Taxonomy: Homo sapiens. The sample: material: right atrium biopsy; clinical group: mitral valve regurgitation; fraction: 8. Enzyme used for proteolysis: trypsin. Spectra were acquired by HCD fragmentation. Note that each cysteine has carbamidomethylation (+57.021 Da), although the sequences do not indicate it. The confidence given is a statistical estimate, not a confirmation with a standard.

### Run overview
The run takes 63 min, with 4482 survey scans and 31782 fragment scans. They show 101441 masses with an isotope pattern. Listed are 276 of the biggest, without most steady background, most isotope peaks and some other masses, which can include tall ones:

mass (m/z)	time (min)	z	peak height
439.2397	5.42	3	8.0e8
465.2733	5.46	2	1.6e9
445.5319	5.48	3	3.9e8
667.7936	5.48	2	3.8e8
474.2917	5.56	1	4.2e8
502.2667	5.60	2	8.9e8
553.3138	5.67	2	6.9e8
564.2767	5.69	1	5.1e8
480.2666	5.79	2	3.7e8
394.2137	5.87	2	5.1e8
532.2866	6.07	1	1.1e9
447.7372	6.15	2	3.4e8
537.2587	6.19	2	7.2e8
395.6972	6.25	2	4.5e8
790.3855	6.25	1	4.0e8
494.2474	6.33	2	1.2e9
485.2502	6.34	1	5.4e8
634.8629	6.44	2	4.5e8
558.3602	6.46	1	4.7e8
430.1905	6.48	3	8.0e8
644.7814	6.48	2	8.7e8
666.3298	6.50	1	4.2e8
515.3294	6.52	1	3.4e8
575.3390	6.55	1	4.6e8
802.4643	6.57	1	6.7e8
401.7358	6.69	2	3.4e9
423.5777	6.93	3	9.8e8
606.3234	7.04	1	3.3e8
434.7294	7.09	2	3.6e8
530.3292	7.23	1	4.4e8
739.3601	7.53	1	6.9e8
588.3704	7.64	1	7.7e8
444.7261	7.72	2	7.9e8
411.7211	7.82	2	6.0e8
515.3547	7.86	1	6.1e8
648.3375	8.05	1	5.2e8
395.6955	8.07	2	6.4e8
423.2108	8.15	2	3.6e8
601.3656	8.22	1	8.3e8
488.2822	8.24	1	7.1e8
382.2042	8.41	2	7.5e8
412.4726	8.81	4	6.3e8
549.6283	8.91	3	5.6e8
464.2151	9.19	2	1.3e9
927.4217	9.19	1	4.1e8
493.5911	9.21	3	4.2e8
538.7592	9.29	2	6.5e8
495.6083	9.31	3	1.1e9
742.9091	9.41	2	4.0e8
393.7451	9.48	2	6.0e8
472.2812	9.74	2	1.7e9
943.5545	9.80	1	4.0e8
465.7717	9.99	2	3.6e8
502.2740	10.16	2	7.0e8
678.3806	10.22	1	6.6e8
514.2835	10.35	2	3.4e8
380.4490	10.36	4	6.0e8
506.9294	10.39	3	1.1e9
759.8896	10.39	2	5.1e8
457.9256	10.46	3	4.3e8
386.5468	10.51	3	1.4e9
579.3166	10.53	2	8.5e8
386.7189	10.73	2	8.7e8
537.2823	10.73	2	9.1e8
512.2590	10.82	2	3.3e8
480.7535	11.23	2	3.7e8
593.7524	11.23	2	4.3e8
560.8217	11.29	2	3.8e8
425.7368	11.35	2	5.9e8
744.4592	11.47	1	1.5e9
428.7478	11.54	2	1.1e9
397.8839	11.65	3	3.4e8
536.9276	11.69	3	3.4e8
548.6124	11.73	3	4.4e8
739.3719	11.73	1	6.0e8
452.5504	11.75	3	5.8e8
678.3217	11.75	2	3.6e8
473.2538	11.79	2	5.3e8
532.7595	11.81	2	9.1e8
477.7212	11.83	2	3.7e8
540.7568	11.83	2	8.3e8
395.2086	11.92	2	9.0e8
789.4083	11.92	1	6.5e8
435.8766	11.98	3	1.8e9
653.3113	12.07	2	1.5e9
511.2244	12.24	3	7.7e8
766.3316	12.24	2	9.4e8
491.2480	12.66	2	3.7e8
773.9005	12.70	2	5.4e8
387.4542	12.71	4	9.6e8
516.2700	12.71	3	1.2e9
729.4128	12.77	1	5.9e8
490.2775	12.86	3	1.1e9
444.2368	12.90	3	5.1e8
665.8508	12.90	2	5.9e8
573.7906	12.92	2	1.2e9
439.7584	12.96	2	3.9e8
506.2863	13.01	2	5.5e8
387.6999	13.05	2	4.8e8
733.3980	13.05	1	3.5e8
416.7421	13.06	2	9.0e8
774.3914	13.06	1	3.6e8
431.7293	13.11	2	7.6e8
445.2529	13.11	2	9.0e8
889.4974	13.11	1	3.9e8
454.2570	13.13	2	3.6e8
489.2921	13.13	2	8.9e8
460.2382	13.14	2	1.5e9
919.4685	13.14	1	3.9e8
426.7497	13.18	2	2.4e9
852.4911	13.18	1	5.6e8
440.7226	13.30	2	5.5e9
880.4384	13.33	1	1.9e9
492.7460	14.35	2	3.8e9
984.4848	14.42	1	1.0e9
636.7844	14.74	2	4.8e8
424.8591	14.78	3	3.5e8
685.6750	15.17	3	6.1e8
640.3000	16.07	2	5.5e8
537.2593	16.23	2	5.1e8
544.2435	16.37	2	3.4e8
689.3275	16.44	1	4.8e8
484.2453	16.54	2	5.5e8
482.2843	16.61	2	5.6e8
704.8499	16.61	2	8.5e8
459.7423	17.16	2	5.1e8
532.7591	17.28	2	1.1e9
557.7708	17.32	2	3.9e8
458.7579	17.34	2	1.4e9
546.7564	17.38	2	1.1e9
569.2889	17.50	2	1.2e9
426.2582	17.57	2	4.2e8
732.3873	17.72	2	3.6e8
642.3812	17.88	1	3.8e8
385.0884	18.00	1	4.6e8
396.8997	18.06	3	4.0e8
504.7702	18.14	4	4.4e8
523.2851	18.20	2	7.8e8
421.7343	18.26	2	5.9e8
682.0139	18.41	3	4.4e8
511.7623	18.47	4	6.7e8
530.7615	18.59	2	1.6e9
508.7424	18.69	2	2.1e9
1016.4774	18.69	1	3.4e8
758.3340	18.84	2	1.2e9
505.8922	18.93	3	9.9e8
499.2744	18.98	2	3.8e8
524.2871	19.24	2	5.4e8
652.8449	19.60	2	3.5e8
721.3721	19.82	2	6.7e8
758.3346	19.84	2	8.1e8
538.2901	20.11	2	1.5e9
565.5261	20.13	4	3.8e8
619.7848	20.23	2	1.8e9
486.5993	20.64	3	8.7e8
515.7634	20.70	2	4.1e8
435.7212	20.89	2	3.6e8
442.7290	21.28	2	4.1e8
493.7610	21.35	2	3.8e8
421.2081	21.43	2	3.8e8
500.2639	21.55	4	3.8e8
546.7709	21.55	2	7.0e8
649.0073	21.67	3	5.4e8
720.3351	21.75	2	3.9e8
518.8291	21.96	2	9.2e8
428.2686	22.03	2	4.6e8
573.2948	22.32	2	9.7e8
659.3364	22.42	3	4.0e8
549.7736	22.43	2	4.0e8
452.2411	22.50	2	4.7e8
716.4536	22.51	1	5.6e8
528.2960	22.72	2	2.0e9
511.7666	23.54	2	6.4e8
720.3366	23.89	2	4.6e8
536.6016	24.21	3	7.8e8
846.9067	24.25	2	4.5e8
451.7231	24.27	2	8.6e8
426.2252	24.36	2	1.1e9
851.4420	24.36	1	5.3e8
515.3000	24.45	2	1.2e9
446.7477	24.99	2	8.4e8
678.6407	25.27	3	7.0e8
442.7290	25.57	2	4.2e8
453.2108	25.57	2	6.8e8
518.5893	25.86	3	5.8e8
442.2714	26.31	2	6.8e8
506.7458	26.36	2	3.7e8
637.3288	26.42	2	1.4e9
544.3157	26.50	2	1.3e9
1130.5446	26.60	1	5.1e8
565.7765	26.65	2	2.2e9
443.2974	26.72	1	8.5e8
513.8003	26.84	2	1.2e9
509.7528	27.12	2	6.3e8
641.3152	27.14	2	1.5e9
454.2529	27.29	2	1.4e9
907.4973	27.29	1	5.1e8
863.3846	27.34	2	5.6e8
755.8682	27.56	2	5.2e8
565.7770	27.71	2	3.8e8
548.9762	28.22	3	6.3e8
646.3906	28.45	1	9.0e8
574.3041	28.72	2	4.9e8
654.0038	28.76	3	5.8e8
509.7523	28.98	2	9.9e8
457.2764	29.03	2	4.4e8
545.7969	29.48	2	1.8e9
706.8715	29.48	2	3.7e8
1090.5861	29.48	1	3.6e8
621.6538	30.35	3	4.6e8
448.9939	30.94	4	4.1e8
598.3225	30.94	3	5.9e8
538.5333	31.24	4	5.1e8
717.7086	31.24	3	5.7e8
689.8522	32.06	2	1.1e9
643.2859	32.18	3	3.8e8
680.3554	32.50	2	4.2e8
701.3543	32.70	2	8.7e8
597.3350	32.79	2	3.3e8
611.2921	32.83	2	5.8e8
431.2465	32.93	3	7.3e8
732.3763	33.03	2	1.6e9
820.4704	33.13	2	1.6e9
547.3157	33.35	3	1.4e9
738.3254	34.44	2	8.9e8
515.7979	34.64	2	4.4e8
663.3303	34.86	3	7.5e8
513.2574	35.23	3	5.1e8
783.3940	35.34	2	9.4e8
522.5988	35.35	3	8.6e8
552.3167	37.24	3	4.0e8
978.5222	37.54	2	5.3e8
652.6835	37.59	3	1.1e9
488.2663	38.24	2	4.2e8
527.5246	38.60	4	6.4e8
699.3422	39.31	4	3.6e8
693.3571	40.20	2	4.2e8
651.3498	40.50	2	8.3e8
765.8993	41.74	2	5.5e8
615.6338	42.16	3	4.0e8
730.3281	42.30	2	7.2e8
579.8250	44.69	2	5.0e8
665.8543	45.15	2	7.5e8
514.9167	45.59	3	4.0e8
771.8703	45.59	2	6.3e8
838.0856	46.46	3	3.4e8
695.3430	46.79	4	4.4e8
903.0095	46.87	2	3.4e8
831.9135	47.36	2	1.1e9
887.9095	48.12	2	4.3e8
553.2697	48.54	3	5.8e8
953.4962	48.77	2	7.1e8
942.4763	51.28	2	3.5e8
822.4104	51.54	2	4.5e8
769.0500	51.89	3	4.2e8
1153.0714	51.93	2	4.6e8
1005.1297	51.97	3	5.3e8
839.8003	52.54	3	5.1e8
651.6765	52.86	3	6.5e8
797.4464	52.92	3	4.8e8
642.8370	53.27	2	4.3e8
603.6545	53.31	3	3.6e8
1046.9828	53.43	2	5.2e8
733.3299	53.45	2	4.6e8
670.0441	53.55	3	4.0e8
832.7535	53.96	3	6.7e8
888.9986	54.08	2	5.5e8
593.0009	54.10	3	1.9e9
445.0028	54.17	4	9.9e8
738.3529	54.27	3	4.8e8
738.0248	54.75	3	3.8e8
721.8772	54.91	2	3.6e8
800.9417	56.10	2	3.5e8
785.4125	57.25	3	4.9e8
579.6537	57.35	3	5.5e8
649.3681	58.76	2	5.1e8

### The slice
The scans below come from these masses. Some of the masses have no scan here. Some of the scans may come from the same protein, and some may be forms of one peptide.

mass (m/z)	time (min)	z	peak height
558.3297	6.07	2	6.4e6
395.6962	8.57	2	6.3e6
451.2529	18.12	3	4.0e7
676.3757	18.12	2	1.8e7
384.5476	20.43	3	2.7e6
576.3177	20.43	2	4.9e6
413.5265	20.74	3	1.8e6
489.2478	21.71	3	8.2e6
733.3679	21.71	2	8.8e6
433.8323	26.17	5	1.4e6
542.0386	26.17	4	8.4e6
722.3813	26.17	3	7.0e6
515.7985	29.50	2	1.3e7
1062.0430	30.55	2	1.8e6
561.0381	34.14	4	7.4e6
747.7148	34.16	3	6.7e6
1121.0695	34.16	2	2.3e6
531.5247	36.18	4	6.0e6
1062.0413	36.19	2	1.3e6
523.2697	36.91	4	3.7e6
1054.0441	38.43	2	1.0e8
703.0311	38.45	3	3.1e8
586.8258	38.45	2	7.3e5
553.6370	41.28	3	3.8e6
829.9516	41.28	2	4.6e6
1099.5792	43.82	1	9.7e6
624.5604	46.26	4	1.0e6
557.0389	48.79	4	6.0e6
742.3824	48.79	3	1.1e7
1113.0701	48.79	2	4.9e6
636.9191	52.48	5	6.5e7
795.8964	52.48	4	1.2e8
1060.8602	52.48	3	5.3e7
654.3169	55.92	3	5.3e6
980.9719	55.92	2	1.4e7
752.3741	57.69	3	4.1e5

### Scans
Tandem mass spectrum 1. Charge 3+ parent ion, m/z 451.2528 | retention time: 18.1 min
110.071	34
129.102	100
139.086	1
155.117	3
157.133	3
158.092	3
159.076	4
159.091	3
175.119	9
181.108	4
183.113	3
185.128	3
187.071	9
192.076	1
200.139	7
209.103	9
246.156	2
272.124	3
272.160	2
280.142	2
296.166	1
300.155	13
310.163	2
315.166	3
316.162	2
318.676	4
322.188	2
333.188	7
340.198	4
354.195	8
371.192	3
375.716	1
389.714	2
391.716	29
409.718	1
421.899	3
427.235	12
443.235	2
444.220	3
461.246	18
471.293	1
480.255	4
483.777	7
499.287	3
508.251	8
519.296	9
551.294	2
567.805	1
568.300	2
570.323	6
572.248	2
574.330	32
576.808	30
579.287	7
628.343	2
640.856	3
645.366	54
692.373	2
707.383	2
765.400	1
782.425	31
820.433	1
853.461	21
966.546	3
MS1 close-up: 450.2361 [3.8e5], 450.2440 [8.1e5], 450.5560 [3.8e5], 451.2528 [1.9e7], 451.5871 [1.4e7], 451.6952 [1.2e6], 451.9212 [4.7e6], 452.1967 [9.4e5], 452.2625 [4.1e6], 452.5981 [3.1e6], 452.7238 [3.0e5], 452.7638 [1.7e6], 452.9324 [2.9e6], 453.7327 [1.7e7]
ID: AKN(deam)ALAHALQSAR (99%)
Identified fragments: imm(H) 110.071; AL-CO internal 157.133; y1-NH3 158.092; SA internal 159.076; y1 175.119; AH-CO internal 181.108; b2-NH3 183.113; AL internal 185.128; N(deam)A internal 187.071; b2 200.139; AH internal 209.103; y2 246.156; AHA internal 280.142; N(deam)AL internal 300.155; b3 315.166; y3-NH3 316.162; LAH internal 322.188; y3 333.188; b7++ 354.195; N(deam)ALA internal 371.192; b8++ 389.714; y7++ 391.716; y8++ 427.235; y4-H2O 443.235; y4-NH3 444.220; y4 461.246; a5 471.293; y9++ 483.777; b5 499.287; y10++ 519.296; y11-H2O++ 567.805; y11-NH3++ 568.300; b6 570.323; y5 574.330; y11++ 576.808; y6-NH3 628.343; y12++ 640.856; y6 645.366; b7 707.383; y7-NH3 765.400; y7 782.425; y8 853.461; y9 966.546

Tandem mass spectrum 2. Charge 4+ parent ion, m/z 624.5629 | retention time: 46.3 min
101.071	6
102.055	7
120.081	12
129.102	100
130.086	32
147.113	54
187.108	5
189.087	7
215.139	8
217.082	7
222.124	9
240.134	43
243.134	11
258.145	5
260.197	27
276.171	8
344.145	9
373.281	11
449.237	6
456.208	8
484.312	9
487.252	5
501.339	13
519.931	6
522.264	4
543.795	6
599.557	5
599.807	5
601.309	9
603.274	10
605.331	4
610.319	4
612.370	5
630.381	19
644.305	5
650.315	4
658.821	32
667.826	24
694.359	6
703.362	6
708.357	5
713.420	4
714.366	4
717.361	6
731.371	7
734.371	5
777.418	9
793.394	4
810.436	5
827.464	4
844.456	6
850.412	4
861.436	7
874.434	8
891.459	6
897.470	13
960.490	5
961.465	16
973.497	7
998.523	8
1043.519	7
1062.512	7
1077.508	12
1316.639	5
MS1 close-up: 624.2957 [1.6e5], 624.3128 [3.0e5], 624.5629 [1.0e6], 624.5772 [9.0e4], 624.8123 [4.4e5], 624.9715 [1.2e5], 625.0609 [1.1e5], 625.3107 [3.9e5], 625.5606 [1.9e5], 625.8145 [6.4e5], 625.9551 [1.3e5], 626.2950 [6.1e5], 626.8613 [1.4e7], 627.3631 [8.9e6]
ID: EKSEFKLELDDVTSN(-nh3)M(ox)EQIIK (70%)
Identified fragments: imm(Q) 101.071; a1 102.055; imm(F) 120.081; y1-H2O 129.102; y1-NH3 130.086; y1 147.113; TS internal 189.087; LE-CO internal 215.139; SE internal 217.082; b2-H2O 240.134; LE internal 243.134; b2 258.145; y2 260.197; FK internal 276.171; LDD internal 344.145; y3 373.281; b4-H2O 456.208; y4-NH3 484.312; b8-H2O++ 487.252; y4 501.339; b9-H2O++ 543.795; b10-H2O++ 601.309; b5-H2O 603.274; b10++ 610.319; y5-H2O 612.370; y5 630.381; b11-H2O++ 658.821; b11++ 667.826; b12-H2O++ 708.357; y6-CH4SO 713.420; b12++ 717.361; b6-H2O 731.371; y6 777.418; y7-CH4SO 810.436; b7-H2O 844.456; y7 874.434; y8-CH4SO 897.470; y8 961.465; b8-H2O 973.497; y9 1062.512; b11-H2O 1316.639

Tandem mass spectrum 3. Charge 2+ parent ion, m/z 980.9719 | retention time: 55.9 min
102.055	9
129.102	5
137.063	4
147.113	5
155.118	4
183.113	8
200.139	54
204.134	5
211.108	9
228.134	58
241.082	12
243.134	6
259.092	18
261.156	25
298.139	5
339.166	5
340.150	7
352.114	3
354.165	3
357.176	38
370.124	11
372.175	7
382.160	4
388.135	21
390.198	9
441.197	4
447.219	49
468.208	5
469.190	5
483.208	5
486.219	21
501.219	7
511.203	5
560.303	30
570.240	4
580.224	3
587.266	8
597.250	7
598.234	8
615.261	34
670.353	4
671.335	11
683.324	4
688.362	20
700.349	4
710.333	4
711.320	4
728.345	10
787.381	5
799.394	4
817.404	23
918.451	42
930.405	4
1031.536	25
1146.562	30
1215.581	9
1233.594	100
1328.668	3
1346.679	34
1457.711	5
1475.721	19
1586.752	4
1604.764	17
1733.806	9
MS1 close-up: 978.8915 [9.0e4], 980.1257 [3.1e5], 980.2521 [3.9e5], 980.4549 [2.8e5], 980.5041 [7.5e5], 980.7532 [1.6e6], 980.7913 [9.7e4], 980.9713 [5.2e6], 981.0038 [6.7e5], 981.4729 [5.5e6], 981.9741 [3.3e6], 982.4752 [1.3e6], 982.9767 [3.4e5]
ID: NLQ(deam)EEISDLTEQLGEGGK (99%)
Identified fragments: imm(E) 102.055; y1-H2O 129.102; y1 147.113; a2 200.139; y2 204.134; b2-NH3 211.108; b2 228.134; Q(deam)E-H2O internal 241.082; LQ(deam) internal 243.134; Q(deam)E internal 259.092; y3 261.156; b3-H2O 339.166; b3-NH3 340.150; LQ(deam)E-H2O internal 354.165; b3 357.176; Q(deam)EE-H2O internal 370.124; LQ(deam)E internal 372.175; Q(deam)EE internal 388.135; y4 390.198; y5 447.219; b4-H2O 468.208; b4-NH3 469.190; b4 486.219; LQ(deam)EE internal 501.219; y6 560.303; a5 587.266; b5-H2O 597.250; b5-NH3 598.234; b5 615.261; y7-H2O 670.353; y7-NH3 671.335; y7 688.362; a6 700.349; b6-H2O 710.333; b6-NH3 711.320; b6 728.345; y8-H2O 799.394; y8 817.404; y9 918.451; b8 930.405; y10 1031.536; y11 1146.562; y12-H2O 1215.581; y12 1233.594; y13-H2O 1328.668; y13 1346.679; y14-H2O 1457.711; y14 1475.721; y15-H2O 1586.752; y15 1604.764; y16 1733.806

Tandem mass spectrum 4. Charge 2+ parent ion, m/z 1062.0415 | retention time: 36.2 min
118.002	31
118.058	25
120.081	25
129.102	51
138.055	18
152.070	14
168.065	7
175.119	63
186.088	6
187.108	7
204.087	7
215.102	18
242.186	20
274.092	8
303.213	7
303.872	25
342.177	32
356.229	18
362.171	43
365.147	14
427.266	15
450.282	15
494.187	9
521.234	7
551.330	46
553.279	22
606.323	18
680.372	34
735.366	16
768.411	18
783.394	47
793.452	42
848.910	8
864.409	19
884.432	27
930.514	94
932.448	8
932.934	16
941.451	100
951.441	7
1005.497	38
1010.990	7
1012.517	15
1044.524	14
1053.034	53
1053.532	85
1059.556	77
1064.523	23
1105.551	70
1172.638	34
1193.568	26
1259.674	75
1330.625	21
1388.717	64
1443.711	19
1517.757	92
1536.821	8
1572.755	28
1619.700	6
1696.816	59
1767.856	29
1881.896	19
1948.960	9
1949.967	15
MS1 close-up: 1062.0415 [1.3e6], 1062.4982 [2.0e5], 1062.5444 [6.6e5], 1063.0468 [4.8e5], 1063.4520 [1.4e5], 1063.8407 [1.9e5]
ID: not identified

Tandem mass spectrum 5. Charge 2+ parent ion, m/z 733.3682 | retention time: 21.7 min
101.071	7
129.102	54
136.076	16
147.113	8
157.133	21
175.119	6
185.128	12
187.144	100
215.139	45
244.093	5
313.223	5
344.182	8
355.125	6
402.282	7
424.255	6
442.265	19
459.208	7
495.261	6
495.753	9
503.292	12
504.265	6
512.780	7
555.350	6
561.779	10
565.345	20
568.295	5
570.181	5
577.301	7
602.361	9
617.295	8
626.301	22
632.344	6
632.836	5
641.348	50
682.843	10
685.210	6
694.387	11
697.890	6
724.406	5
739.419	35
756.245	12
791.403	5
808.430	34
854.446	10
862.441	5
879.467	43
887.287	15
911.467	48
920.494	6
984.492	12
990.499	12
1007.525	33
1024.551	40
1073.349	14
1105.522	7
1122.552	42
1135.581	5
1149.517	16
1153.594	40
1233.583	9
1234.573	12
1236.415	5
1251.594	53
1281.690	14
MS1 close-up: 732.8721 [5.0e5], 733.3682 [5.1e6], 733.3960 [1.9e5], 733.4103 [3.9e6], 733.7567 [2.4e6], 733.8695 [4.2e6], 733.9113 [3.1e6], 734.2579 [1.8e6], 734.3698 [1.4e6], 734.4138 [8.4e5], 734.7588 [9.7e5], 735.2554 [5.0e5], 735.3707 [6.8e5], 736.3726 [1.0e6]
ID: TLEDQANEYRVK (99%)
Identified fragments: imm(Q) 101.071; y1-H2O 129.102; imm(Y) 136.076; y1 147.113; a2 187.144; b2 215.139; DQ internal 244.093; b3 344.182; y3 402.282; b4 459.208; y8-H2O++ 495.261; y8-NH3++ 495.753; y8++ 504.265; y9++ 561.779; y4 565.345; y10-H2O++ 617.295; y10++ 626.301; y11++ 682.843; y5 694.387; y6-NH3 791.403; y6 808.430; y7-NH3 862.441; y7 879.467; y8-NH3 990.499; y8 1007.525; y9-NH3 1105.522; y9 1122.552; y10-H2O 1233.583; y10-NH3 1234.573; y10 1251.594

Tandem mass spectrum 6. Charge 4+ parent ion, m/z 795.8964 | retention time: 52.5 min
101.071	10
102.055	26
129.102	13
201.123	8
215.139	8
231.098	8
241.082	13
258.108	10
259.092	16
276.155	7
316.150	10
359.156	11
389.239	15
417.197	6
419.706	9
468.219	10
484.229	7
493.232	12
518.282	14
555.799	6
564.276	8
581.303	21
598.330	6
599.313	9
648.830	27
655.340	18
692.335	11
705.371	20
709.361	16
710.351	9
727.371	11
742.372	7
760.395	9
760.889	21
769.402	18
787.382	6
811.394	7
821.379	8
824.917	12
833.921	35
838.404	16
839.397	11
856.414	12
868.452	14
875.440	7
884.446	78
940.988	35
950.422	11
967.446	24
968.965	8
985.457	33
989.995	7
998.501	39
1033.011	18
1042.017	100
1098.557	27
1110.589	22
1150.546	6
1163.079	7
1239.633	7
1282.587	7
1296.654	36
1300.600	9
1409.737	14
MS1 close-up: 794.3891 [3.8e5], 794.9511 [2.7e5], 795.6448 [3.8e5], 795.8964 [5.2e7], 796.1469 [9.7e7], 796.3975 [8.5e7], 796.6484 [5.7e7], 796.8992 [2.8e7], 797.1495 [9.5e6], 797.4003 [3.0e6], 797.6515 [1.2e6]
ID: ENKNLQEEISDLTEQLGEGGKNVHELEK (99%)
Identified fragments: imm(Q) 101.071; a1 102.055; y1-H2O 129.102; IS internal 201.123; LT internal 215.139; TE internal 231.098; EE-H2O internal 241.082; QE internal 258.108; EE internal 259.092; y2 276.155; ISD internal 316.150; TEQ internal 359.156; y3 389.239; SDLT internal 417.197; b7-H2O++ 419.706; b4-H2O 468.219; b8-H2O++ 484.229; b8++ 493.232; y4 518.282; y10++ 555.799; b5-H2O 581.303; b5 599.313; y12++ 648.830; y5 655.340; y13++ 705.371; b6-H2O 709.361; b6-NH3 710.351; b6 727.371; y14-H2O++ 760.395; y14-NH3++ 760.889; y14++ 769.402; y15-H2O++ 824.917; y15++ 833.921; b7-H2O 838.404; b7 856.414; y7 868.452; y16-H2O++ 875.440; y16++ 884.446; y17++ 940.988; b8-H2O 967.446; b8 985.457; y18-NH3++ 989.995; y18++ 998.501; y19-H2O++ 1033.011; y19++ 1042.017; y10 1110.589; y21++ 1163.079; y11 1239.633; b11-H2O 1282.587; y12 1296.654; b11 1300.600; y13 1409.737

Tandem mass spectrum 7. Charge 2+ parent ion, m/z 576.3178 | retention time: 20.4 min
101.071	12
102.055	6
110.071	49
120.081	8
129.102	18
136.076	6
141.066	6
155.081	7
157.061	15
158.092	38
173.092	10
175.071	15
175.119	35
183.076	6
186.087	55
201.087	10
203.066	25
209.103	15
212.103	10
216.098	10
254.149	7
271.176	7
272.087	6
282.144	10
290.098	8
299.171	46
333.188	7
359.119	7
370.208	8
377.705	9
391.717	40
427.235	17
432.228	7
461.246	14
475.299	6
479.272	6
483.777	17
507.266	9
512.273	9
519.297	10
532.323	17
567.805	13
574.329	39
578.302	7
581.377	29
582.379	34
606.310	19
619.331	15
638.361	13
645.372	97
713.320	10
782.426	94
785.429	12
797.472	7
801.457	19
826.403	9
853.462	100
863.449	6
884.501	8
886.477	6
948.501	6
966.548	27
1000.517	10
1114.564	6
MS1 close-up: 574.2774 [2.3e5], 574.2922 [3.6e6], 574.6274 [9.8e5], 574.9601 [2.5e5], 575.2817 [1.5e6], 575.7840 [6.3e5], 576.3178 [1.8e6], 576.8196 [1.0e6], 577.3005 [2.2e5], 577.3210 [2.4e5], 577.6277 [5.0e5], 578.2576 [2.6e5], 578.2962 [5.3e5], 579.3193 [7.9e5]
Compared with scan 1, the neutral mass is about 200.12 Da lighter. The peaks in common include scan 1's y6, y7, y7++, y8, y8++, y9, y9++ and y10++. Moved by the same mass: scan 1's b5 to 299.171 (b3 here), b6 to 370.208 (b4 here), b7 to 507.266 (b5 here).
ID: NALAHALQSAR (99%)
Identified fragments: imm(Q) 101.071; imm(H) 110.071; a2 158.092; y1 175.119; b2 186.087; AH internal 209.103; QS internal 216.098; a3 271.176; b3-NH3 282.144; b3 299.171; y3 333.188; b4 370.208; y7++ 391.717; y8++ 427.235; y4 461.246; a5 479.272; y9++ 483.777; b5 507.266; y10++ 519.297; parent-NH3++ 567.805; y5 574.329; b6 578.302; y6 645.372; y7 782.426; y8 853.462; y9 966.548

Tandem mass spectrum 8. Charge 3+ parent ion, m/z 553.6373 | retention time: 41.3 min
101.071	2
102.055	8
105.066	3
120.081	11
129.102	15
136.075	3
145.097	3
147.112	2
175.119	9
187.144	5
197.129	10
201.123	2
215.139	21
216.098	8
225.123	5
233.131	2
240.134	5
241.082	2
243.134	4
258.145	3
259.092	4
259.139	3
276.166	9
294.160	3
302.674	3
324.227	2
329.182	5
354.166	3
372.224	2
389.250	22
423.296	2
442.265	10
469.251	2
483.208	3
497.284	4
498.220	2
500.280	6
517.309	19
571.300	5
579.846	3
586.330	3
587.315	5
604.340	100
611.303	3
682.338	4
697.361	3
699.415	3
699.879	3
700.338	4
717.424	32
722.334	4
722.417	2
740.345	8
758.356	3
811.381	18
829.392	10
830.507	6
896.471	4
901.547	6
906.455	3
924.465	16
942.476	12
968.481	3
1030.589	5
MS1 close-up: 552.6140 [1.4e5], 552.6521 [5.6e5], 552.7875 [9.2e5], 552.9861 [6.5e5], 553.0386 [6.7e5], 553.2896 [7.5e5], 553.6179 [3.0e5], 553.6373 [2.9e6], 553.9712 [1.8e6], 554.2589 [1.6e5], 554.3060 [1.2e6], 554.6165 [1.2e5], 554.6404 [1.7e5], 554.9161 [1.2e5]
ID: Q(deam)LEEKEALISQLTR (99%)
Identified fragments: imm(Q) 101.071; a1 102.055; y1 175.119; IS internal 201.123; a2 215.139; SQ internal 216.098; b2-H2O 225.123; EK-H2O internal 240.134; EE-H2O internal 241.082; b2 243.134; EK internal 258.145; EE internal 259.092; y2-NH3 259.139; y2 276.166; y5-NH3++ 294.160; y5++ 302.674; KEA internal 329.182; b3-H2O 354.166; y3-NH3 372.224; y3 389.250; KEAL internal 442.265; b4-H2O 483.208; y4-NH3 500.280; y4 517.309; y10++ 579.846; y5-H2O 586.330; y5-NH3 587.315; y5 604.340; b5-H2O 611.303; y6-H2O 699.415; y12-H2O++ 699.879; y6 717.424; b6-H2O 740.345; b6 758.356; b7-H2O 811.381; b7 829.392; y7 830.507; y8 901.547; b8-H2O 924.465; b8 942.476; y9 1030.589

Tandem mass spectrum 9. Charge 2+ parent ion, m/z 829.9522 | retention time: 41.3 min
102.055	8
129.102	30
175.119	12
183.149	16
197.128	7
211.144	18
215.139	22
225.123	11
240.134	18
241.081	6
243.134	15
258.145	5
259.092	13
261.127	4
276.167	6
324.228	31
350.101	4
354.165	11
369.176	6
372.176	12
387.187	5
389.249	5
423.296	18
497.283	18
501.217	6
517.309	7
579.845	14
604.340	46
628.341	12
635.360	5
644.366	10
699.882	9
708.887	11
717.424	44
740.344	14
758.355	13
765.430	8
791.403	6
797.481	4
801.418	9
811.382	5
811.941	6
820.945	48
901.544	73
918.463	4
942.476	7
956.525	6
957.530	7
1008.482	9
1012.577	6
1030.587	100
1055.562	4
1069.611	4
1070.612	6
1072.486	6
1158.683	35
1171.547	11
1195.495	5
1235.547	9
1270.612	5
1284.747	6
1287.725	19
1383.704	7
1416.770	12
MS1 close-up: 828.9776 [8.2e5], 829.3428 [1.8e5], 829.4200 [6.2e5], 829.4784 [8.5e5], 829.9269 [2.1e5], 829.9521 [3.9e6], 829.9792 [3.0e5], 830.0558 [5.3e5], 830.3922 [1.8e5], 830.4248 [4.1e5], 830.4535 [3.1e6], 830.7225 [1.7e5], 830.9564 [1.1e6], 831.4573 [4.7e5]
The same neutral mass as scan 8, in a different charge state and at about the same time. Shared peaks include that scan's y2, y3, y4, y5, y6, y8, y9 and y10++.
ID: Q(deam)LEEKEALISQLTR (99%)
Identified fragments: a1 102.055; y1 175.119; a2 215.139; b2-H2O 225.123; EK-H2O internal 240.134; EE-H2O internal 241.081; b2 243.134; EK internal 258.145; EE internal 259.092; y2 276.167; b3-H2O 354.165; EEK-H2O internal 369.176; b3 372.176; EEK internal 387.187; y3 389.249; b4 501.217; y4 517.309; y10++ 579.845; y5 604.340; y11-H2O++ 635.360; y11++ 644.366; y12-H2O++ 699.882; y12++ 708.887; y6 717.424; b6-H2O 740.344; b6 758.355; y13++ 765.430; b7-H2O 811.382; parent-H2O++ 820.945; y8 901.544; b8 942.476; y9-H2O 1012.577; y9 1030.587; b9 1055.562; y10 1158.683; y11 1287.725; y12 1416.770

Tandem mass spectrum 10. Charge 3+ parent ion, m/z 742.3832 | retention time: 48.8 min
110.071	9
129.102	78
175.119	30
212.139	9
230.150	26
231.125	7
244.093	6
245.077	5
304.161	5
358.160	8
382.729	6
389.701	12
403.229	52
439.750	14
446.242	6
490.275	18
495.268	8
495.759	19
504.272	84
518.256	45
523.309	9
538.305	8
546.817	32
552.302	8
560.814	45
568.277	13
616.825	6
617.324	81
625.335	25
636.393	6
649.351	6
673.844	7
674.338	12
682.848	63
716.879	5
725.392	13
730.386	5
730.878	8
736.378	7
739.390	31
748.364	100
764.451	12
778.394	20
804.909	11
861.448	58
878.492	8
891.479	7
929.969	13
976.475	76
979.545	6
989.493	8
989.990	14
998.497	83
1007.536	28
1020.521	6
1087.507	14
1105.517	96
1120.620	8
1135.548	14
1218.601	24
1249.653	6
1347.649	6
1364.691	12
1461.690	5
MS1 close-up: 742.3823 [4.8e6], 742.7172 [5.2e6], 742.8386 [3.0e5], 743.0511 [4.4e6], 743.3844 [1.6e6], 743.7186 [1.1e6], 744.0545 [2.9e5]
ID: TKHRLQNEIEDLMVDVER (99%)
Identified fragments: imm(H) 110.071; y1 175.119; b2-H2O 212.139; b2 230.150; NE internal 244.093; ED internal 245.077; y2 304.161; IED internal 358.160; b6++ 382.729; y3 403.229; b7++ 439.750; b8-H2O++ 495.268; b8-NH3++ 495.759; b8++ 504.272; y4 518.256; b4 523.309; b9-NH3++ 552.302; b9++ 560.814; b10-NH3++ 616.825; y5 617.324; b10++ 625.335; b5 636.393; b11-H2O++ 673.844; b11++ 682.848; b12-H2O++ 730.386; b12-NH3++ 730.878; parent-H2O+++ 736.378; b12++ 739.390; y6 748.364; b6 764.451; b13++ 804.909; y7 861.448; b7 878.492; y15++ 929.969; y8 976.475; a8 979.545; y16-H2O++ 989.493; y16-NH3++ 989.990; y16++ 998.497; b8 1007.536; y9-H2O 1087.507; y9 1105.517; b9 1120.620; y10 1218.601; b10 1249.653; y11 1347.649; b11 1364.691; y12 1461.690

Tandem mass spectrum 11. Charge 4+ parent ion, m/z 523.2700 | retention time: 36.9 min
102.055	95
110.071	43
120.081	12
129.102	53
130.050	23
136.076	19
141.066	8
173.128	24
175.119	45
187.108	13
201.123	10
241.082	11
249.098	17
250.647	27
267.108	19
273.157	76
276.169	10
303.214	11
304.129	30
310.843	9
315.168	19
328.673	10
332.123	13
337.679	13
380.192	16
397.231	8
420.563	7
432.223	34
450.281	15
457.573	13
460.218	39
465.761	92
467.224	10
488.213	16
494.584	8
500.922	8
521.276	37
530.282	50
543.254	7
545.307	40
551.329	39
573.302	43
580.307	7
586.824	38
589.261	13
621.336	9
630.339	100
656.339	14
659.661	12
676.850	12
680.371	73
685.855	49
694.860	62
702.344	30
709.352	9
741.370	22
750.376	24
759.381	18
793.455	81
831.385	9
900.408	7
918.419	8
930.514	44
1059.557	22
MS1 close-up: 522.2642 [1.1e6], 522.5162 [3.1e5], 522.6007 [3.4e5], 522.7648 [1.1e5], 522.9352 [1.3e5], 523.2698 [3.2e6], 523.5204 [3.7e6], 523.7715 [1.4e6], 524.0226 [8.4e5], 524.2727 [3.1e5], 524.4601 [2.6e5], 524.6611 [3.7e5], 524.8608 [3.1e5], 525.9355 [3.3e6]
ID: LKN(-nh3)AYEESLEHLETFKR (70%)
Identified fragments: imm(E) 102.055; imm(H) 110.071; imm(F) 120.081; imm(Y) 136.076; SL-CO internal 173.128; y1 175.119; SL internal 201.123; EH-H2O internal 249.098; EH internal 267.108; y4++ 276.169; y2 303.214; y7+++ 310.843; N(-nh3)AY internal 332.123; LEH internal 380.192; y6++ 397.231; y10+++ 420.563; y3 450.281; KN(-nh3)AY internal 460.218; y7++ 465.761; SLEH internal 467.224; y8-H2O++ 521.276; y8++ 530.282; a5 545.307; y4 551.329; b5 573.302; y9++ 586.824; y10-H2O++ 621.336; y10++ 630.339; y16+++ 659.661; y5 680.371; y11-H2O++ 685.855; y11++ 694.860; b6 702.344; y12-H2O++ 750.376; y12++ 759.381; y6 793.455; b7 831.385; b8-H2O 900.408; b8 918.419; y7 930.514; y8 1059.557

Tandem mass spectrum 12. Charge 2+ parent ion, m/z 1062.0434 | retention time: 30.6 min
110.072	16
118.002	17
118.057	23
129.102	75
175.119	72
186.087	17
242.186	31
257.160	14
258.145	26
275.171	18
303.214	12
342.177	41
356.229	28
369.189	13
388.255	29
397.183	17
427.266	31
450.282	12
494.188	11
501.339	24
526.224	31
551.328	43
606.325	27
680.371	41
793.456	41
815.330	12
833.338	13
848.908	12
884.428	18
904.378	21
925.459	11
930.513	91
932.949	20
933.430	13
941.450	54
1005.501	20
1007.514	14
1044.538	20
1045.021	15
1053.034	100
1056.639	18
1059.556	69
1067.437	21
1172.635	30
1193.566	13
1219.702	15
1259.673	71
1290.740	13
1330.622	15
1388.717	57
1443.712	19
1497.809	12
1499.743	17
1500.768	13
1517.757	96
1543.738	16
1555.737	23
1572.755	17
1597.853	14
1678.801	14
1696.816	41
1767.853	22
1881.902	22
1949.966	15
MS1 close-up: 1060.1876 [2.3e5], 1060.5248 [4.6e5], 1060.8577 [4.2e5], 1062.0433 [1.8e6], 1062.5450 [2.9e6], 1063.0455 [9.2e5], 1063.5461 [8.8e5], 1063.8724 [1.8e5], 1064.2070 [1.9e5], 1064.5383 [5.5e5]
ID: no confident match

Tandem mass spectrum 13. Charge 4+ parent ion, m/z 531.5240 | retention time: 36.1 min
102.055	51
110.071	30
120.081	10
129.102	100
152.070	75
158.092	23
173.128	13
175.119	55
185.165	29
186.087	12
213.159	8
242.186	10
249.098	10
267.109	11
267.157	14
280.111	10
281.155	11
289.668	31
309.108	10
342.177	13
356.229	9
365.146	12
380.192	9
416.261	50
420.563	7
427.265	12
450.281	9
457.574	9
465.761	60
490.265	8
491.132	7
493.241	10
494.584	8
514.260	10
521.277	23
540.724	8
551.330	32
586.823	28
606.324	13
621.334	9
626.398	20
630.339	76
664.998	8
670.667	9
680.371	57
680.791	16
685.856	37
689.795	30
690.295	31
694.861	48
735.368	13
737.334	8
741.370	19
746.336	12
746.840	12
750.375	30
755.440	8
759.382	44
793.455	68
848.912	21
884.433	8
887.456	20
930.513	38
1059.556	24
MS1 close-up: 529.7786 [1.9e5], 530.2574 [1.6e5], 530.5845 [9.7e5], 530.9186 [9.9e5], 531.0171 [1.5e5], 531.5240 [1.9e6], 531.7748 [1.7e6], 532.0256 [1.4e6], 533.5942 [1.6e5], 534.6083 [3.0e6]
ID: no reliable match

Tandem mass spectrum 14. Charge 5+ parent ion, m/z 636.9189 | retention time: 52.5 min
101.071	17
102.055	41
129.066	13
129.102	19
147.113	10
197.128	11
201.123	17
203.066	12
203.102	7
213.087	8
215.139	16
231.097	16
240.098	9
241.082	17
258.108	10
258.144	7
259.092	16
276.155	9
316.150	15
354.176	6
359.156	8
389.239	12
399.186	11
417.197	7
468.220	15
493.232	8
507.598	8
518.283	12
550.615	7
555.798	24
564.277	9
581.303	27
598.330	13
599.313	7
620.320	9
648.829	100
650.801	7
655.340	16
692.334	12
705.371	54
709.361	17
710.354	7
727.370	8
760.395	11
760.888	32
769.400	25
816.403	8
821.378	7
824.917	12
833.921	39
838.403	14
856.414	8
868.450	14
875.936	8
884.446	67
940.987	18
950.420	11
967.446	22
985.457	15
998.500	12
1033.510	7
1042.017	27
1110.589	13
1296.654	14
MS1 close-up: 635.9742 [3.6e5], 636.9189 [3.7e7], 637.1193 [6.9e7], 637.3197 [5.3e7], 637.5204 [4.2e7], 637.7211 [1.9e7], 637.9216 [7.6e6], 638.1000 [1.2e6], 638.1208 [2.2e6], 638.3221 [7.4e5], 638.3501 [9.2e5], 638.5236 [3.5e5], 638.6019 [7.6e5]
The same neutral mass as scan 6, at another charge and at about the same time. Shared peaks include scan 6's y12++, y13++, y14++, y15++, y16++, y17++, y18++ and y19++.
ID: ENKNLQEEISDLTEQLGEGGKNVHELEK (99%)
Identified fragments: imm(Q) 101.071; a1 102.055; y1-H2O 129.102; y1 147.113; LT-H2O internal 197.128; IS internal 201.123; SD internal 203.066; TE-CO internal 203.102; TE-H2O internal 213.087; LT internal 215.139; TE internal 231.097; QE-H2O internal 240.098; EE-H2O internal 241.082; QE internal 258.108; y2-H2O 258.144; EE internal 259.092; y2 276.155; ISD internal 316.150; b3-H2O 354.176; TEQ internal 359.156; y3 389.239; SDLT internal 417.197; b4-H2O 468.220; b8++ 493.232; y4 518.283; y10++ 555.798; b5-H2O 581.303; b5 599.313; y11++ 620.320; y12++ 648.829; b11++ 650.801; y5 655.340; y13++ 705.371; b6-H2O 709.361; b6 727.370; y14-H2O++ 760.395; y14-NH3++ 760.888; y14++ 769.400; y15-H2O++ 824.917; y15++ 833.921; b7-H2O 838.403; b7 856.414; y7 868.450; y16-NH3++ 875.936; y16++ 884.446; y17++ 940.987; b8-H2O 967.446; b8 985.457; y18++ 998.500; y19-NH3++ 1033.510; y19++ 1042.017; y10 1110.589; y12 1296.654

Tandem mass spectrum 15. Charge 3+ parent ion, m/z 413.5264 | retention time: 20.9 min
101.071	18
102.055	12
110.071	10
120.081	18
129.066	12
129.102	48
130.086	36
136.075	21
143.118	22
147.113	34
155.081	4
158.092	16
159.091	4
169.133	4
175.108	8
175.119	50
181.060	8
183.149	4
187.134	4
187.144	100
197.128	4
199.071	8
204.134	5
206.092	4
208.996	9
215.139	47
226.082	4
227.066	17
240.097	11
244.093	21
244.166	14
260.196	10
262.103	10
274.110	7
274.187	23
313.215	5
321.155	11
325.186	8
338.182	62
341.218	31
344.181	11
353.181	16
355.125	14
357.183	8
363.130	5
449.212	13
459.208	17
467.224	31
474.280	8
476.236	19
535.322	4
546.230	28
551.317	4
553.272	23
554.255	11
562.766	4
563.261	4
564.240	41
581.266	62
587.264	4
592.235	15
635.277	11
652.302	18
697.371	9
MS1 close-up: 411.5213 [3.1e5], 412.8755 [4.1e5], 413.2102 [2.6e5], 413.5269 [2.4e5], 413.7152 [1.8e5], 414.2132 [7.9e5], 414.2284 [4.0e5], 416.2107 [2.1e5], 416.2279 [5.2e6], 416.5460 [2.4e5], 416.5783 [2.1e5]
Relative to scan 5, this peptide measures about 227.16 Da lighter. Recurring here: scan 5's b2, b3 and b4. Shifted by that mass: that scan's y3 to 175.119 (y1 here), y4 to 338.182 (y2 here), y5 to 467.224 (y3 here), y6 to 581.266 (y4 here), y7 to 652.302 (y5 here).
ID: TLEDQANEYR (99%)
Identified fragments: imm(Q) 101.071; imm(E) 102.055; imm(Y) 136.075; y1-NH3 158.092; y1 175.119; a2 187.144; b2-H2O 197.128; b2 215.139; DQ internal 244.093; y2-NH3 321.155; y2 338.182; b3 344.181; y3-H2O 449.212; b4 459.208; y3 467.224; y4-H2O 563.261; y4-NH3 564.240; y4 581.266; b5 587.264; y5-NH3 635.277; y5 652.302

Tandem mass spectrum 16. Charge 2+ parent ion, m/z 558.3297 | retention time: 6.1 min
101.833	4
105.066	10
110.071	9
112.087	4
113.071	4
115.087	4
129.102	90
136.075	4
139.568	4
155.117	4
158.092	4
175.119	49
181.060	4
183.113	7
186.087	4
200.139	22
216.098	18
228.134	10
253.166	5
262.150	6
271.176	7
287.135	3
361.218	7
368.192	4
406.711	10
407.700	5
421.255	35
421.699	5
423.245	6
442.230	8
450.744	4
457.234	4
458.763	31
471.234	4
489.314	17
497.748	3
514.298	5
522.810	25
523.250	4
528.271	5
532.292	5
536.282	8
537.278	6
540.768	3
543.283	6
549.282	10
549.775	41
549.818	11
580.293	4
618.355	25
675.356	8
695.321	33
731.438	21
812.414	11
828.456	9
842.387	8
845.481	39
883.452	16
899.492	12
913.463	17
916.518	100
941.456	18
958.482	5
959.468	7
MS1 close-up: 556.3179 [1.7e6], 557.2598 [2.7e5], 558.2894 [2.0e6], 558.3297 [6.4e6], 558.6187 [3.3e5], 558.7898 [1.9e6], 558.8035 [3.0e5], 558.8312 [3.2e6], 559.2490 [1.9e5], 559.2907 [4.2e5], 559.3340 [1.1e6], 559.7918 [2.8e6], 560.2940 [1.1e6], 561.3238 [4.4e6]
ID: AKANLEKVSR (99%)
Identified fragments: imm(R-NH3) 112.087; y1-NH3 158.092; y1 175.119; b2-NH3 183.113; AN internal 186.087; b2 200.139; NL internal 228.134; b3-H2O 253.166; y2 262.150; b3 271.176; y3 361.218; b4-NH3 368.192; y7++ 423.245; y8++ 458.763; y4 489.314; y9-NH3++ 514.298; y9++ 522.810; parent-NH3++ 549.818; y5 618.355; y6 731.438; y7-NH3 828.456; y7 845.481; y8-NH3 899.492; y8 916.518

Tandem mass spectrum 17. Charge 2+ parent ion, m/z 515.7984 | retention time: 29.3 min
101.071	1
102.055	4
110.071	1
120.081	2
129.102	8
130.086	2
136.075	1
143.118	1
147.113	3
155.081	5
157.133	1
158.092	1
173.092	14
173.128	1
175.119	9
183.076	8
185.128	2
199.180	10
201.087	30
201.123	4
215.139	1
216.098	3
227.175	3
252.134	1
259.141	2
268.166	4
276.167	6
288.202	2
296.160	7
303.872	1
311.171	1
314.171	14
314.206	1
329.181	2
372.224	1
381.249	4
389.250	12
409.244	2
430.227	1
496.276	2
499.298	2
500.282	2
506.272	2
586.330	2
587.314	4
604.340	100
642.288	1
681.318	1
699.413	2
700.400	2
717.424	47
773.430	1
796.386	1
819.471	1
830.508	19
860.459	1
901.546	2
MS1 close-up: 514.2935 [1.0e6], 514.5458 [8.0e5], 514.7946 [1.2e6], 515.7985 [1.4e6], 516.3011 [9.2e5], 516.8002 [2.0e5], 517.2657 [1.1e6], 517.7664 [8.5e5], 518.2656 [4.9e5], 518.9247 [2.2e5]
Relative to scan 9, this peptide measures about 628.31 Da lighter. The peaks in common include scan 9's y1, y2, y3, y5, y6 and y8. Shifted by that mass: that scan's b8 to 314.171 (b3 here).
ID: EALISQLTR (99%)
Identified fragments: imm(Q) 101.071; a1 102.055; AL-CO internal 157.133; y1-NH3 158.092; a2 173.092; IS-CO internal 173.128; y1 175.119; b2-H2O 183.076; AL internal 185.128; LI-CO internal 199.180; b2 201.087; IS internal 201.123; LT internal 215.139; SQ internal 216.098; LI internal 227.175; y2-NH3 259.141; y2 276.167; b3-H2O 296.160; ISQ-H2O internal 311.171; b3 314.171; LIS internal 314.206; ISQ internal 329.181; y3-NH3 372.224; y3 389.250; b4-H2O 409.244; SQLT internal 430.227; b5-H2O 496.276; y4-H2O 499.298; y4-NH3 500.282; y5-H2O 586.330; y5-NH3 587.314; y5 604.340; y6-H2O 699.413; y6-NH3 700.400; y6 717.424; y7 830.508; y8 901.546

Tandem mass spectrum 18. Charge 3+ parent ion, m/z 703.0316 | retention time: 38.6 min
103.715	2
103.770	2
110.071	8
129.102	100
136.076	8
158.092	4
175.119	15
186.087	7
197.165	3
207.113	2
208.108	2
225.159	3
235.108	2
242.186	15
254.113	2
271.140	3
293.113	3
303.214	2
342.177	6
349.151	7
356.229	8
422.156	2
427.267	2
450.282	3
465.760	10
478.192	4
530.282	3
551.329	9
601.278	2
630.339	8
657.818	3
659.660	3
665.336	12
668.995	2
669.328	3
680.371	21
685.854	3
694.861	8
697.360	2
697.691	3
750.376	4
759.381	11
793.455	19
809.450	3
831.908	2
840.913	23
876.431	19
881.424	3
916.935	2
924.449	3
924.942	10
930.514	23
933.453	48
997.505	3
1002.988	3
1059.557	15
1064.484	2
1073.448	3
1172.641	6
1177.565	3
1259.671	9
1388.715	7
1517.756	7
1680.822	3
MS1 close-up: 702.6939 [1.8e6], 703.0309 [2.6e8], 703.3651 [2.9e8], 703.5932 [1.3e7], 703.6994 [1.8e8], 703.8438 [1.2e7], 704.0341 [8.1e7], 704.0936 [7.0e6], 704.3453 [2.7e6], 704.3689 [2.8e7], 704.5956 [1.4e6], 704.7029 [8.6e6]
ID: LKNAYEESLEHLETFKR (99%)
Identified fragments: imm(H) 110.071; imm(Y) 136.076; y1-NH3 158.092; y1 175.119; NA internal 186.087; AY-CO internal 207.113; b2-NH3 225.159; AY internal 235.108; b2 242.186; YE internal 293.113; y2 303.214; NAY internal 349.151; b3 356.229; YEE internal 422.156; b4 427.267; y3 450.282; y7++ 465.760; NAYE internal 478.192; y8++ 530.282; y4 551.329; y10++ 630.339; b11++ 657.818; y16+++ 665.336; y5 680.371; y11-H2O++ 685.854; y11++ 694.861; parent-NH3+++ 697.360; parent-NH3+++ M+1 697.691; y12-H2O++ 750.376; y12++ 759.381; y6 793.455; y13-H2O++ 831.908; y13++ 840.913; y14++ 876.431; y15-H2O++ 924.449; y15-NH3++ 924.942; y7 930.514; y15++ 933.453; y16++ 997.505; y8 1059.557; y9 1172.641; b10 1177.565; y10 1259.671; y11 1388.715; y12 1517.756; y13 1680.822

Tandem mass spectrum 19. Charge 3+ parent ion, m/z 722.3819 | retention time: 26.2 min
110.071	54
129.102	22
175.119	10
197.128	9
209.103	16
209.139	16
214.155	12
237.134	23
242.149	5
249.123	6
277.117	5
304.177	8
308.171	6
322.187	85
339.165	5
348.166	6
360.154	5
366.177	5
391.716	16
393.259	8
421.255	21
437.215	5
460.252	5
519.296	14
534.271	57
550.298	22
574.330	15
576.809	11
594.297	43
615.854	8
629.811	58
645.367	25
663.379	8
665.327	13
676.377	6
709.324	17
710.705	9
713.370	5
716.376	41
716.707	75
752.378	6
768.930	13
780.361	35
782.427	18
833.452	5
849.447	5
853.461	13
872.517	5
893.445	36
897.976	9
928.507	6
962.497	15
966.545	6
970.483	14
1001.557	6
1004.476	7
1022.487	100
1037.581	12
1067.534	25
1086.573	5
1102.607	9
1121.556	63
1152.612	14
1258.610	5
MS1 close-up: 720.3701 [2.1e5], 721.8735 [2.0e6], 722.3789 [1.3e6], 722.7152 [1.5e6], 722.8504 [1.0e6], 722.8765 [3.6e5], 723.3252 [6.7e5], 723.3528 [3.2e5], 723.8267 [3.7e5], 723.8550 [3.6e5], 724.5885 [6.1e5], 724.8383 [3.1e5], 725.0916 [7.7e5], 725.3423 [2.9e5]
Relative to scan 1, this peptide measures about 813.39 Da heavier. Shared peaks include that scan's y5, y6, y7, y7++, y8, y9, y10++ and y11++.
ID: QLEEEGKAKN(deam)ALAHALQSAR (99%)
Identified fragments: imm(H) 110.071; y1 175.119; a2 214.155; b2 242.149; LAH internal 322.187; y7++ 391.716; y10++ 519.296; y5 574.330; y11++ 576.809; y6 645.367; y13++ 676.377; parent-H2O+++ 716.376; parent-NH3+++ 716.707; b14-NH3++ 752.378; y15++ 768.930; y7 782.427; y16++ 833.452; y8 853.461; y17++ 897.976; y18++ 962.497; y9 966.545; y10 1037.581; y11 1152.612

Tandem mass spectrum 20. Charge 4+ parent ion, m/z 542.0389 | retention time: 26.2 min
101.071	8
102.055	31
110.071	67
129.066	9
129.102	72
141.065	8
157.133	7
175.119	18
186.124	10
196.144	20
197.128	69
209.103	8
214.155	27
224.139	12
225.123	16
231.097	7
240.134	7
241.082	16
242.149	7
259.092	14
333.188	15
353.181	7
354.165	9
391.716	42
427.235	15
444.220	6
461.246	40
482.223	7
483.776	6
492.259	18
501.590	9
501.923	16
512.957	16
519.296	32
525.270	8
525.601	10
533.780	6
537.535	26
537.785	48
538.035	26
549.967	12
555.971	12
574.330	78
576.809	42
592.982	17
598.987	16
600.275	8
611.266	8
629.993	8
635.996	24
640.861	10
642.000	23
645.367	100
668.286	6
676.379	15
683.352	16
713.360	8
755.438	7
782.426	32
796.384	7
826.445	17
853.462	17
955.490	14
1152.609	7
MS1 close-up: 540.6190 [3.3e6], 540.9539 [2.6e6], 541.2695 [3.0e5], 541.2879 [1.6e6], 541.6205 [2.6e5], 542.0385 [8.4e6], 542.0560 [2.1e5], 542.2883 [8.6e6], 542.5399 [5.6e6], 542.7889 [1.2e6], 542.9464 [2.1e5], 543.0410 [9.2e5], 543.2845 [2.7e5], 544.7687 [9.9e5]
Same neutral mass as scan 19, at another charge and at about the same time. The peaks in common include that scan's y6, y7, y7++, y8, y10++, y11, y11++ and y13++.
ID: QLEEEGKAKN(deam)ALAHALQSAR (99%)
Identified fragments: a1 101.071; imm(E) 102.055; imm(H) 110.071; y1 175.119; GK internal 186.124; AH internal 209.103; a2 214.155; b2-H2O 224.139; b2-NH3 225.123; EE-CO internal 231.097; EE-H2O internal 241.082; b2 242.149; EE internal 259.092; y3 333.188; b3-H2O 353.181; b3-NH3 354.165; y7++ 391.716; y8++ 427.235; y4-NH3 444.220; y4 461.246; b4-H2O 482.223; y9++ 483.776; y15+++ 512.957; y10++ 519.296; parent-H2O++++ 537.535; parent-NH3++++ 537.785; parent-NH3++++ M+1 538.035; y16+++ 555.971; y5 574.330; y11++ 576.809; y17+++ 598.987; b5-H2O 611.266; y12++ 640.861; y18+++ 642.000; y6 645.367; b6-H2O 668.286; y13++ 676.379; b13-H2O++ 683.352; y7 782.426; b7-H2O 796.384; y8 853.462; y11 1152.609

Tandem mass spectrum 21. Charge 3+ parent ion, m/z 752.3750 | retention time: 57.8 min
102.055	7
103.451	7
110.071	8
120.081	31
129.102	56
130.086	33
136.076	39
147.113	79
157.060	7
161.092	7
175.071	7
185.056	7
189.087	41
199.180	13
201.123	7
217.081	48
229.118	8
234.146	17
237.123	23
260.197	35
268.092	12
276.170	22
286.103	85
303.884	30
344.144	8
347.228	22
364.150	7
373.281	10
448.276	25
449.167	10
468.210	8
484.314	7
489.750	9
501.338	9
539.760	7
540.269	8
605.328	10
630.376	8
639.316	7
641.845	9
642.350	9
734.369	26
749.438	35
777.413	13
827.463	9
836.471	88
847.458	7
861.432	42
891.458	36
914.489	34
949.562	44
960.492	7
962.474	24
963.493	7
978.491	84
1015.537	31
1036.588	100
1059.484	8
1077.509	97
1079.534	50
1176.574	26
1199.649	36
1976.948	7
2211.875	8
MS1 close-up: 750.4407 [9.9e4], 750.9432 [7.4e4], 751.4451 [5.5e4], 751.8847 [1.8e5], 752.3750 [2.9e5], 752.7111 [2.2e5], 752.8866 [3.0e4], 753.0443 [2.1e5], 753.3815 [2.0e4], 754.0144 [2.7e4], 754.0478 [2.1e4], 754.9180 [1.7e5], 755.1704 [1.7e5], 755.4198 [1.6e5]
ID: SEFKLELDDVTSNM(ox)EQIIK (99%)
Identified fragments: imm(E) 102.055; imm(F) 120.081; y1-H2O 129.102; y1-NH3 130.086; y1 147.113; a2 189.087; VT internal 201.123; b2 217.081; LD internal 229.118; y2 260.197; FK internal 276.170; LDD internal 344.144; b3 364.150; y3 373.281; y4-NH3 484.314; y8++ 489.750; y4 501.338; y9++ 540.269; b5 605.328; y5 630.376; b11++ 639.316; b6 734.369; y6 777.413; y7-CH4SO 827.463; b7 847.458; y7 891.458; y8-CH4SO 914.489; b8 962.474; y8 978.491; y9-CH4SO 1015.537; b9 1077.509; y9 1079.534; b10 1176.574

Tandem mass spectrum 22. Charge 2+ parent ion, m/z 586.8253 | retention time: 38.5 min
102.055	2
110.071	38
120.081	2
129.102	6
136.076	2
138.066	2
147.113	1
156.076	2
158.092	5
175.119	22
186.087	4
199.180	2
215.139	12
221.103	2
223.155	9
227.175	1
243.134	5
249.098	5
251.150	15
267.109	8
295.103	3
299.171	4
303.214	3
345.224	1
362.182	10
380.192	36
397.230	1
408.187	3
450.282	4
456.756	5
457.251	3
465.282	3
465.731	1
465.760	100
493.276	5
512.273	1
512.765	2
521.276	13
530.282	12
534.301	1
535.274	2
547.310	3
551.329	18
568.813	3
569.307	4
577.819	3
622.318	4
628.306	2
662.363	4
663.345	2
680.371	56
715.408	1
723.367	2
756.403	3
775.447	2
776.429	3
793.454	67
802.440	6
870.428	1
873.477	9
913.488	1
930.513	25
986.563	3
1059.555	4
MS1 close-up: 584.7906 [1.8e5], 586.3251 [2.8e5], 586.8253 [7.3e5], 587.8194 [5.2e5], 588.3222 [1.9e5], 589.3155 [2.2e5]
Compared with scan 18, this peptide measures about 934.44 Da lighter. The two peak together, so the shorter may have broken off the longer in the ion source. The peaks in common include that scan's y3, y4, y5, y6, y7, y7++, y8 and y8++. Shifted by that mass: that scan's b10 to 243.134 (b2 here).
ID: LEHLETFKR (99%)
Identified fragments: imm(E) 102.055; imm(H) 110.071; imm(F) 120.081; y1-NH3 158.092; y1 175.119; a2 215.139; HL-CO internal 223.155; b2 243.134; EH-H2O internal 249.098; HL internal 251.150; EH internal 267.109; y2 303.214; b3 380.192; y6++ 397.230; y3 450.282; y7-H2O++ 456.756; y7-NH3++ 457.251; a4 465.282; y7++ 465.760; b4 493.276; y8-H2O++ 521.276; y8++ 530.282; y4-NH3 534.301; y4 551.329; parent-H2O++ 577.819; b5 622.318; y5-H2O 662.363; y5-NH3 663.345; y5 680.371; b6 723.367; y6-H2O 775.447; y6-NH3 776.429; y6 793.454; b7 870.428; y7-NH3 913.488; y7 930.513; y8 1059.555

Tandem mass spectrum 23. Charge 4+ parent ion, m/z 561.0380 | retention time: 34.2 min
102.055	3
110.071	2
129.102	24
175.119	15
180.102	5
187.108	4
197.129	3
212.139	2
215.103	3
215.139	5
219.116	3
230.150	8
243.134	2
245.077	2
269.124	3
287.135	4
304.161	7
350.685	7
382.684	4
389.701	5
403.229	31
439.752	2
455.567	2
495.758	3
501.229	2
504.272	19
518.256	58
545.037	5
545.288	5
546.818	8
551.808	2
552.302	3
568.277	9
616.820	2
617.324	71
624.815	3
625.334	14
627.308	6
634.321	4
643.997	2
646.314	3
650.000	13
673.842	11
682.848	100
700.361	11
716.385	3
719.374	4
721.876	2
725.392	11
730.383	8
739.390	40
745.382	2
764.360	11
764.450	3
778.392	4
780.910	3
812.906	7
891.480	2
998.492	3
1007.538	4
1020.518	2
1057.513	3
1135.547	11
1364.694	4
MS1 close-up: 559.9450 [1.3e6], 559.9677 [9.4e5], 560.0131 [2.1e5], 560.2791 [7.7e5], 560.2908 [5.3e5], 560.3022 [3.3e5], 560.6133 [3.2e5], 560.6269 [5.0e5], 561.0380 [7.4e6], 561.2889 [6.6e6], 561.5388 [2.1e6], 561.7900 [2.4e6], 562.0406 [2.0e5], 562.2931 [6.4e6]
Relative to scan 10, this peptide measures about 16.00 Da heavier. The peaks in common include scan 10's b11, b11++, b12++, y1, y2, y3, y4 and y5. Moved by the same mass, divided by the ion's charge: scan 10's b13++ to 812.906, y6 to 764.360.
ID: TKHRLQNEIEDLM(ox)VDVER (98%)
Identified fragments: imm(E) 102.055; imm(H) 110.071; y1 175.119; VD-CO internal 187.108; b2-H2O 212.139; VD internal 215.103; EI-CO internal 215.139; b2 230.150; EI internal 243.134; ED internal 245.077; y2-NH3 287.135; y2 304.161; y6-CH4SO++ 350.685; y6++ 382.684; y3 403.229; b7++ 439.752; b11+++ 455.567; b8-NH3++ 495.758; y4-NH3 501.229; b8++ 504.272; y4 518.256; parent-CH4SO++++ 545.037; parent-CH4SO++++ M+1 545.288; b9-H2O++ 551.808; b9-NH3++ 552.302; b10-NH3++ 616.820; y5 617.324; b10++ 625.334; b11-H2O++ 673.842; b11++ 682.848; y6-CH4SO 700.361; b12-H2O++ 730.383; b12++ 739.390; y6 764.360; b6 764.450; b13++ 812.906; b8 1007.538; y9-CH4SO 1057.513; b11 1364.694

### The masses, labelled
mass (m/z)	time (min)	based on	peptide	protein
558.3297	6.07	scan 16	AKANLEKVSR	MYH6
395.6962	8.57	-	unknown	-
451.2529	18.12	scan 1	AKN(deam)ALAHALQSAR	MYH6 (or a close relative)
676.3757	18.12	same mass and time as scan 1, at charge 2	AKN(deam)ALAHALQSAR	MYH6 (or a close relative)
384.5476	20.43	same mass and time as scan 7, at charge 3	NALAHALQSAR	MYH6 (or a close relative)
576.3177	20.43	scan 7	NALAHALQSAR	MYH6 (or a close relative)
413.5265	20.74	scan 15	TLEDQANEYR	MYH6
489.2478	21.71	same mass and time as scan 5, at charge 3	TLEDQANEYRVK	MYH6
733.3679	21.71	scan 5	TLEDQANEYRVK	MYH6
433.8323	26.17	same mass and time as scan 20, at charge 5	QLEEEGKAKN(deam)ALAHALQSAR	MYH6
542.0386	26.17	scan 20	QLEEEGKAKN(deam)ALAHALQSAR	MYH6
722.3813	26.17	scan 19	QLEEEGKAKN(deam)ALAHALQSAR	MYH6
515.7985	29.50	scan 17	EALISQLTR	MYH6 (or a close relative)
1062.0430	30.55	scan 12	unknown	-
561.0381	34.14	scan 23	TKHRLQNEIEDLM(ox)VDVER	MYH6 (or a close relative)
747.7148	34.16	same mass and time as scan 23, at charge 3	TKHRLQNEIEDLM(ox)VDVER	MYH6 (or a close relative)
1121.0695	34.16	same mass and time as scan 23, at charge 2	TKHRLQNEIEDLM(ox)VDVER	MYH6 (or a close relative)
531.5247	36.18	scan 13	unknown	-
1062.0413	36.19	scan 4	unknown	-
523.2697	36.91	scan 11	LKN(-nh3)AYEESLEHLETFKR (uncertain)	MYH6 (or a close relative), if the peptide is right
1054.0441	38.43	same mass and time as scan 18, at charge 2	LKNAYEESLEHLETFKR	MYH6 (or a close relative)
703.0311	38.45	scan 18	LKNAYEESLEHLETFKR	MYH6 (or a close relative)
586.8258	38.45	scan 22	LEHLETFKR	MYH6 (or a close relative)
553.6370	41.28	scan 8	Q(deam)LEEKEALISQLTR	MYH6
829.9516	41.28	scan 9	Q(deam)LEEKEALISQLTR	MYH6
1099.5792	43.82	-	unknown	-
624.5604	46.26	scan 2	EKSEFKLELDDVTSN(-nh3)M(ox)EQIIK (uncertain)	MYH6 (or a close relative), if the peptide is right
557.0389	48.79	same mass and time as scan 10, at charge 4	TKHRLQNEIEDLMVDVER	MYH6 (or a close relative)
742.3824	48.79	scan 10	TKHRLQNEIEDLMVDVER	MYH6 (or a close relative)
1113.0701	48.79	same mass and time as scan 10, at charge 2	TKHRLQNEIEDLMVDVER	MYH6 (or a close relative)
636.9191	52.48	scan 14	ENKNLQEEISDLTEQLGEGGKNVHELEK	MYH6
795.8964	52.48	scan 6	ENKNLQEEISDLTEQLGEGGKNVHELEK	MYH6
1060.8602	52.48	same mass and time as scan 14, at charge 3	ENKNLQEEISDLTEQLGEGGKNVHELEK	MYH6
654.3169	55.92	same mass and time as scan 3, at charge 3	NLQ(deam)EEISDLTEQLGEGGK	MYH6
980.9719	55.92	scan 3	NLQ(deam)EEISDLTEQLGEGGK	MYH6
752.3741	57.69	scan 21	SEFKLELDDVTSNM(ox)EQIIK	MYH6 (or a close relative)

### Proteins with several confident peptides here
- Scans 1, 3, 5, 6, 7, 8, 9, 10, 14, 15, 16, 17, 18, 19, 20, 21, 22 and 23: 14 peptides of Myosin-6 (MYH6, P13533). These scans cover residues 1224-1264, 1292-1305, 1320-1339, 1419-1436 and 1486-1530 of its 1939 residues. 7 of the peptides could also come from a close relative. Scans 2 and 11 may belong here too.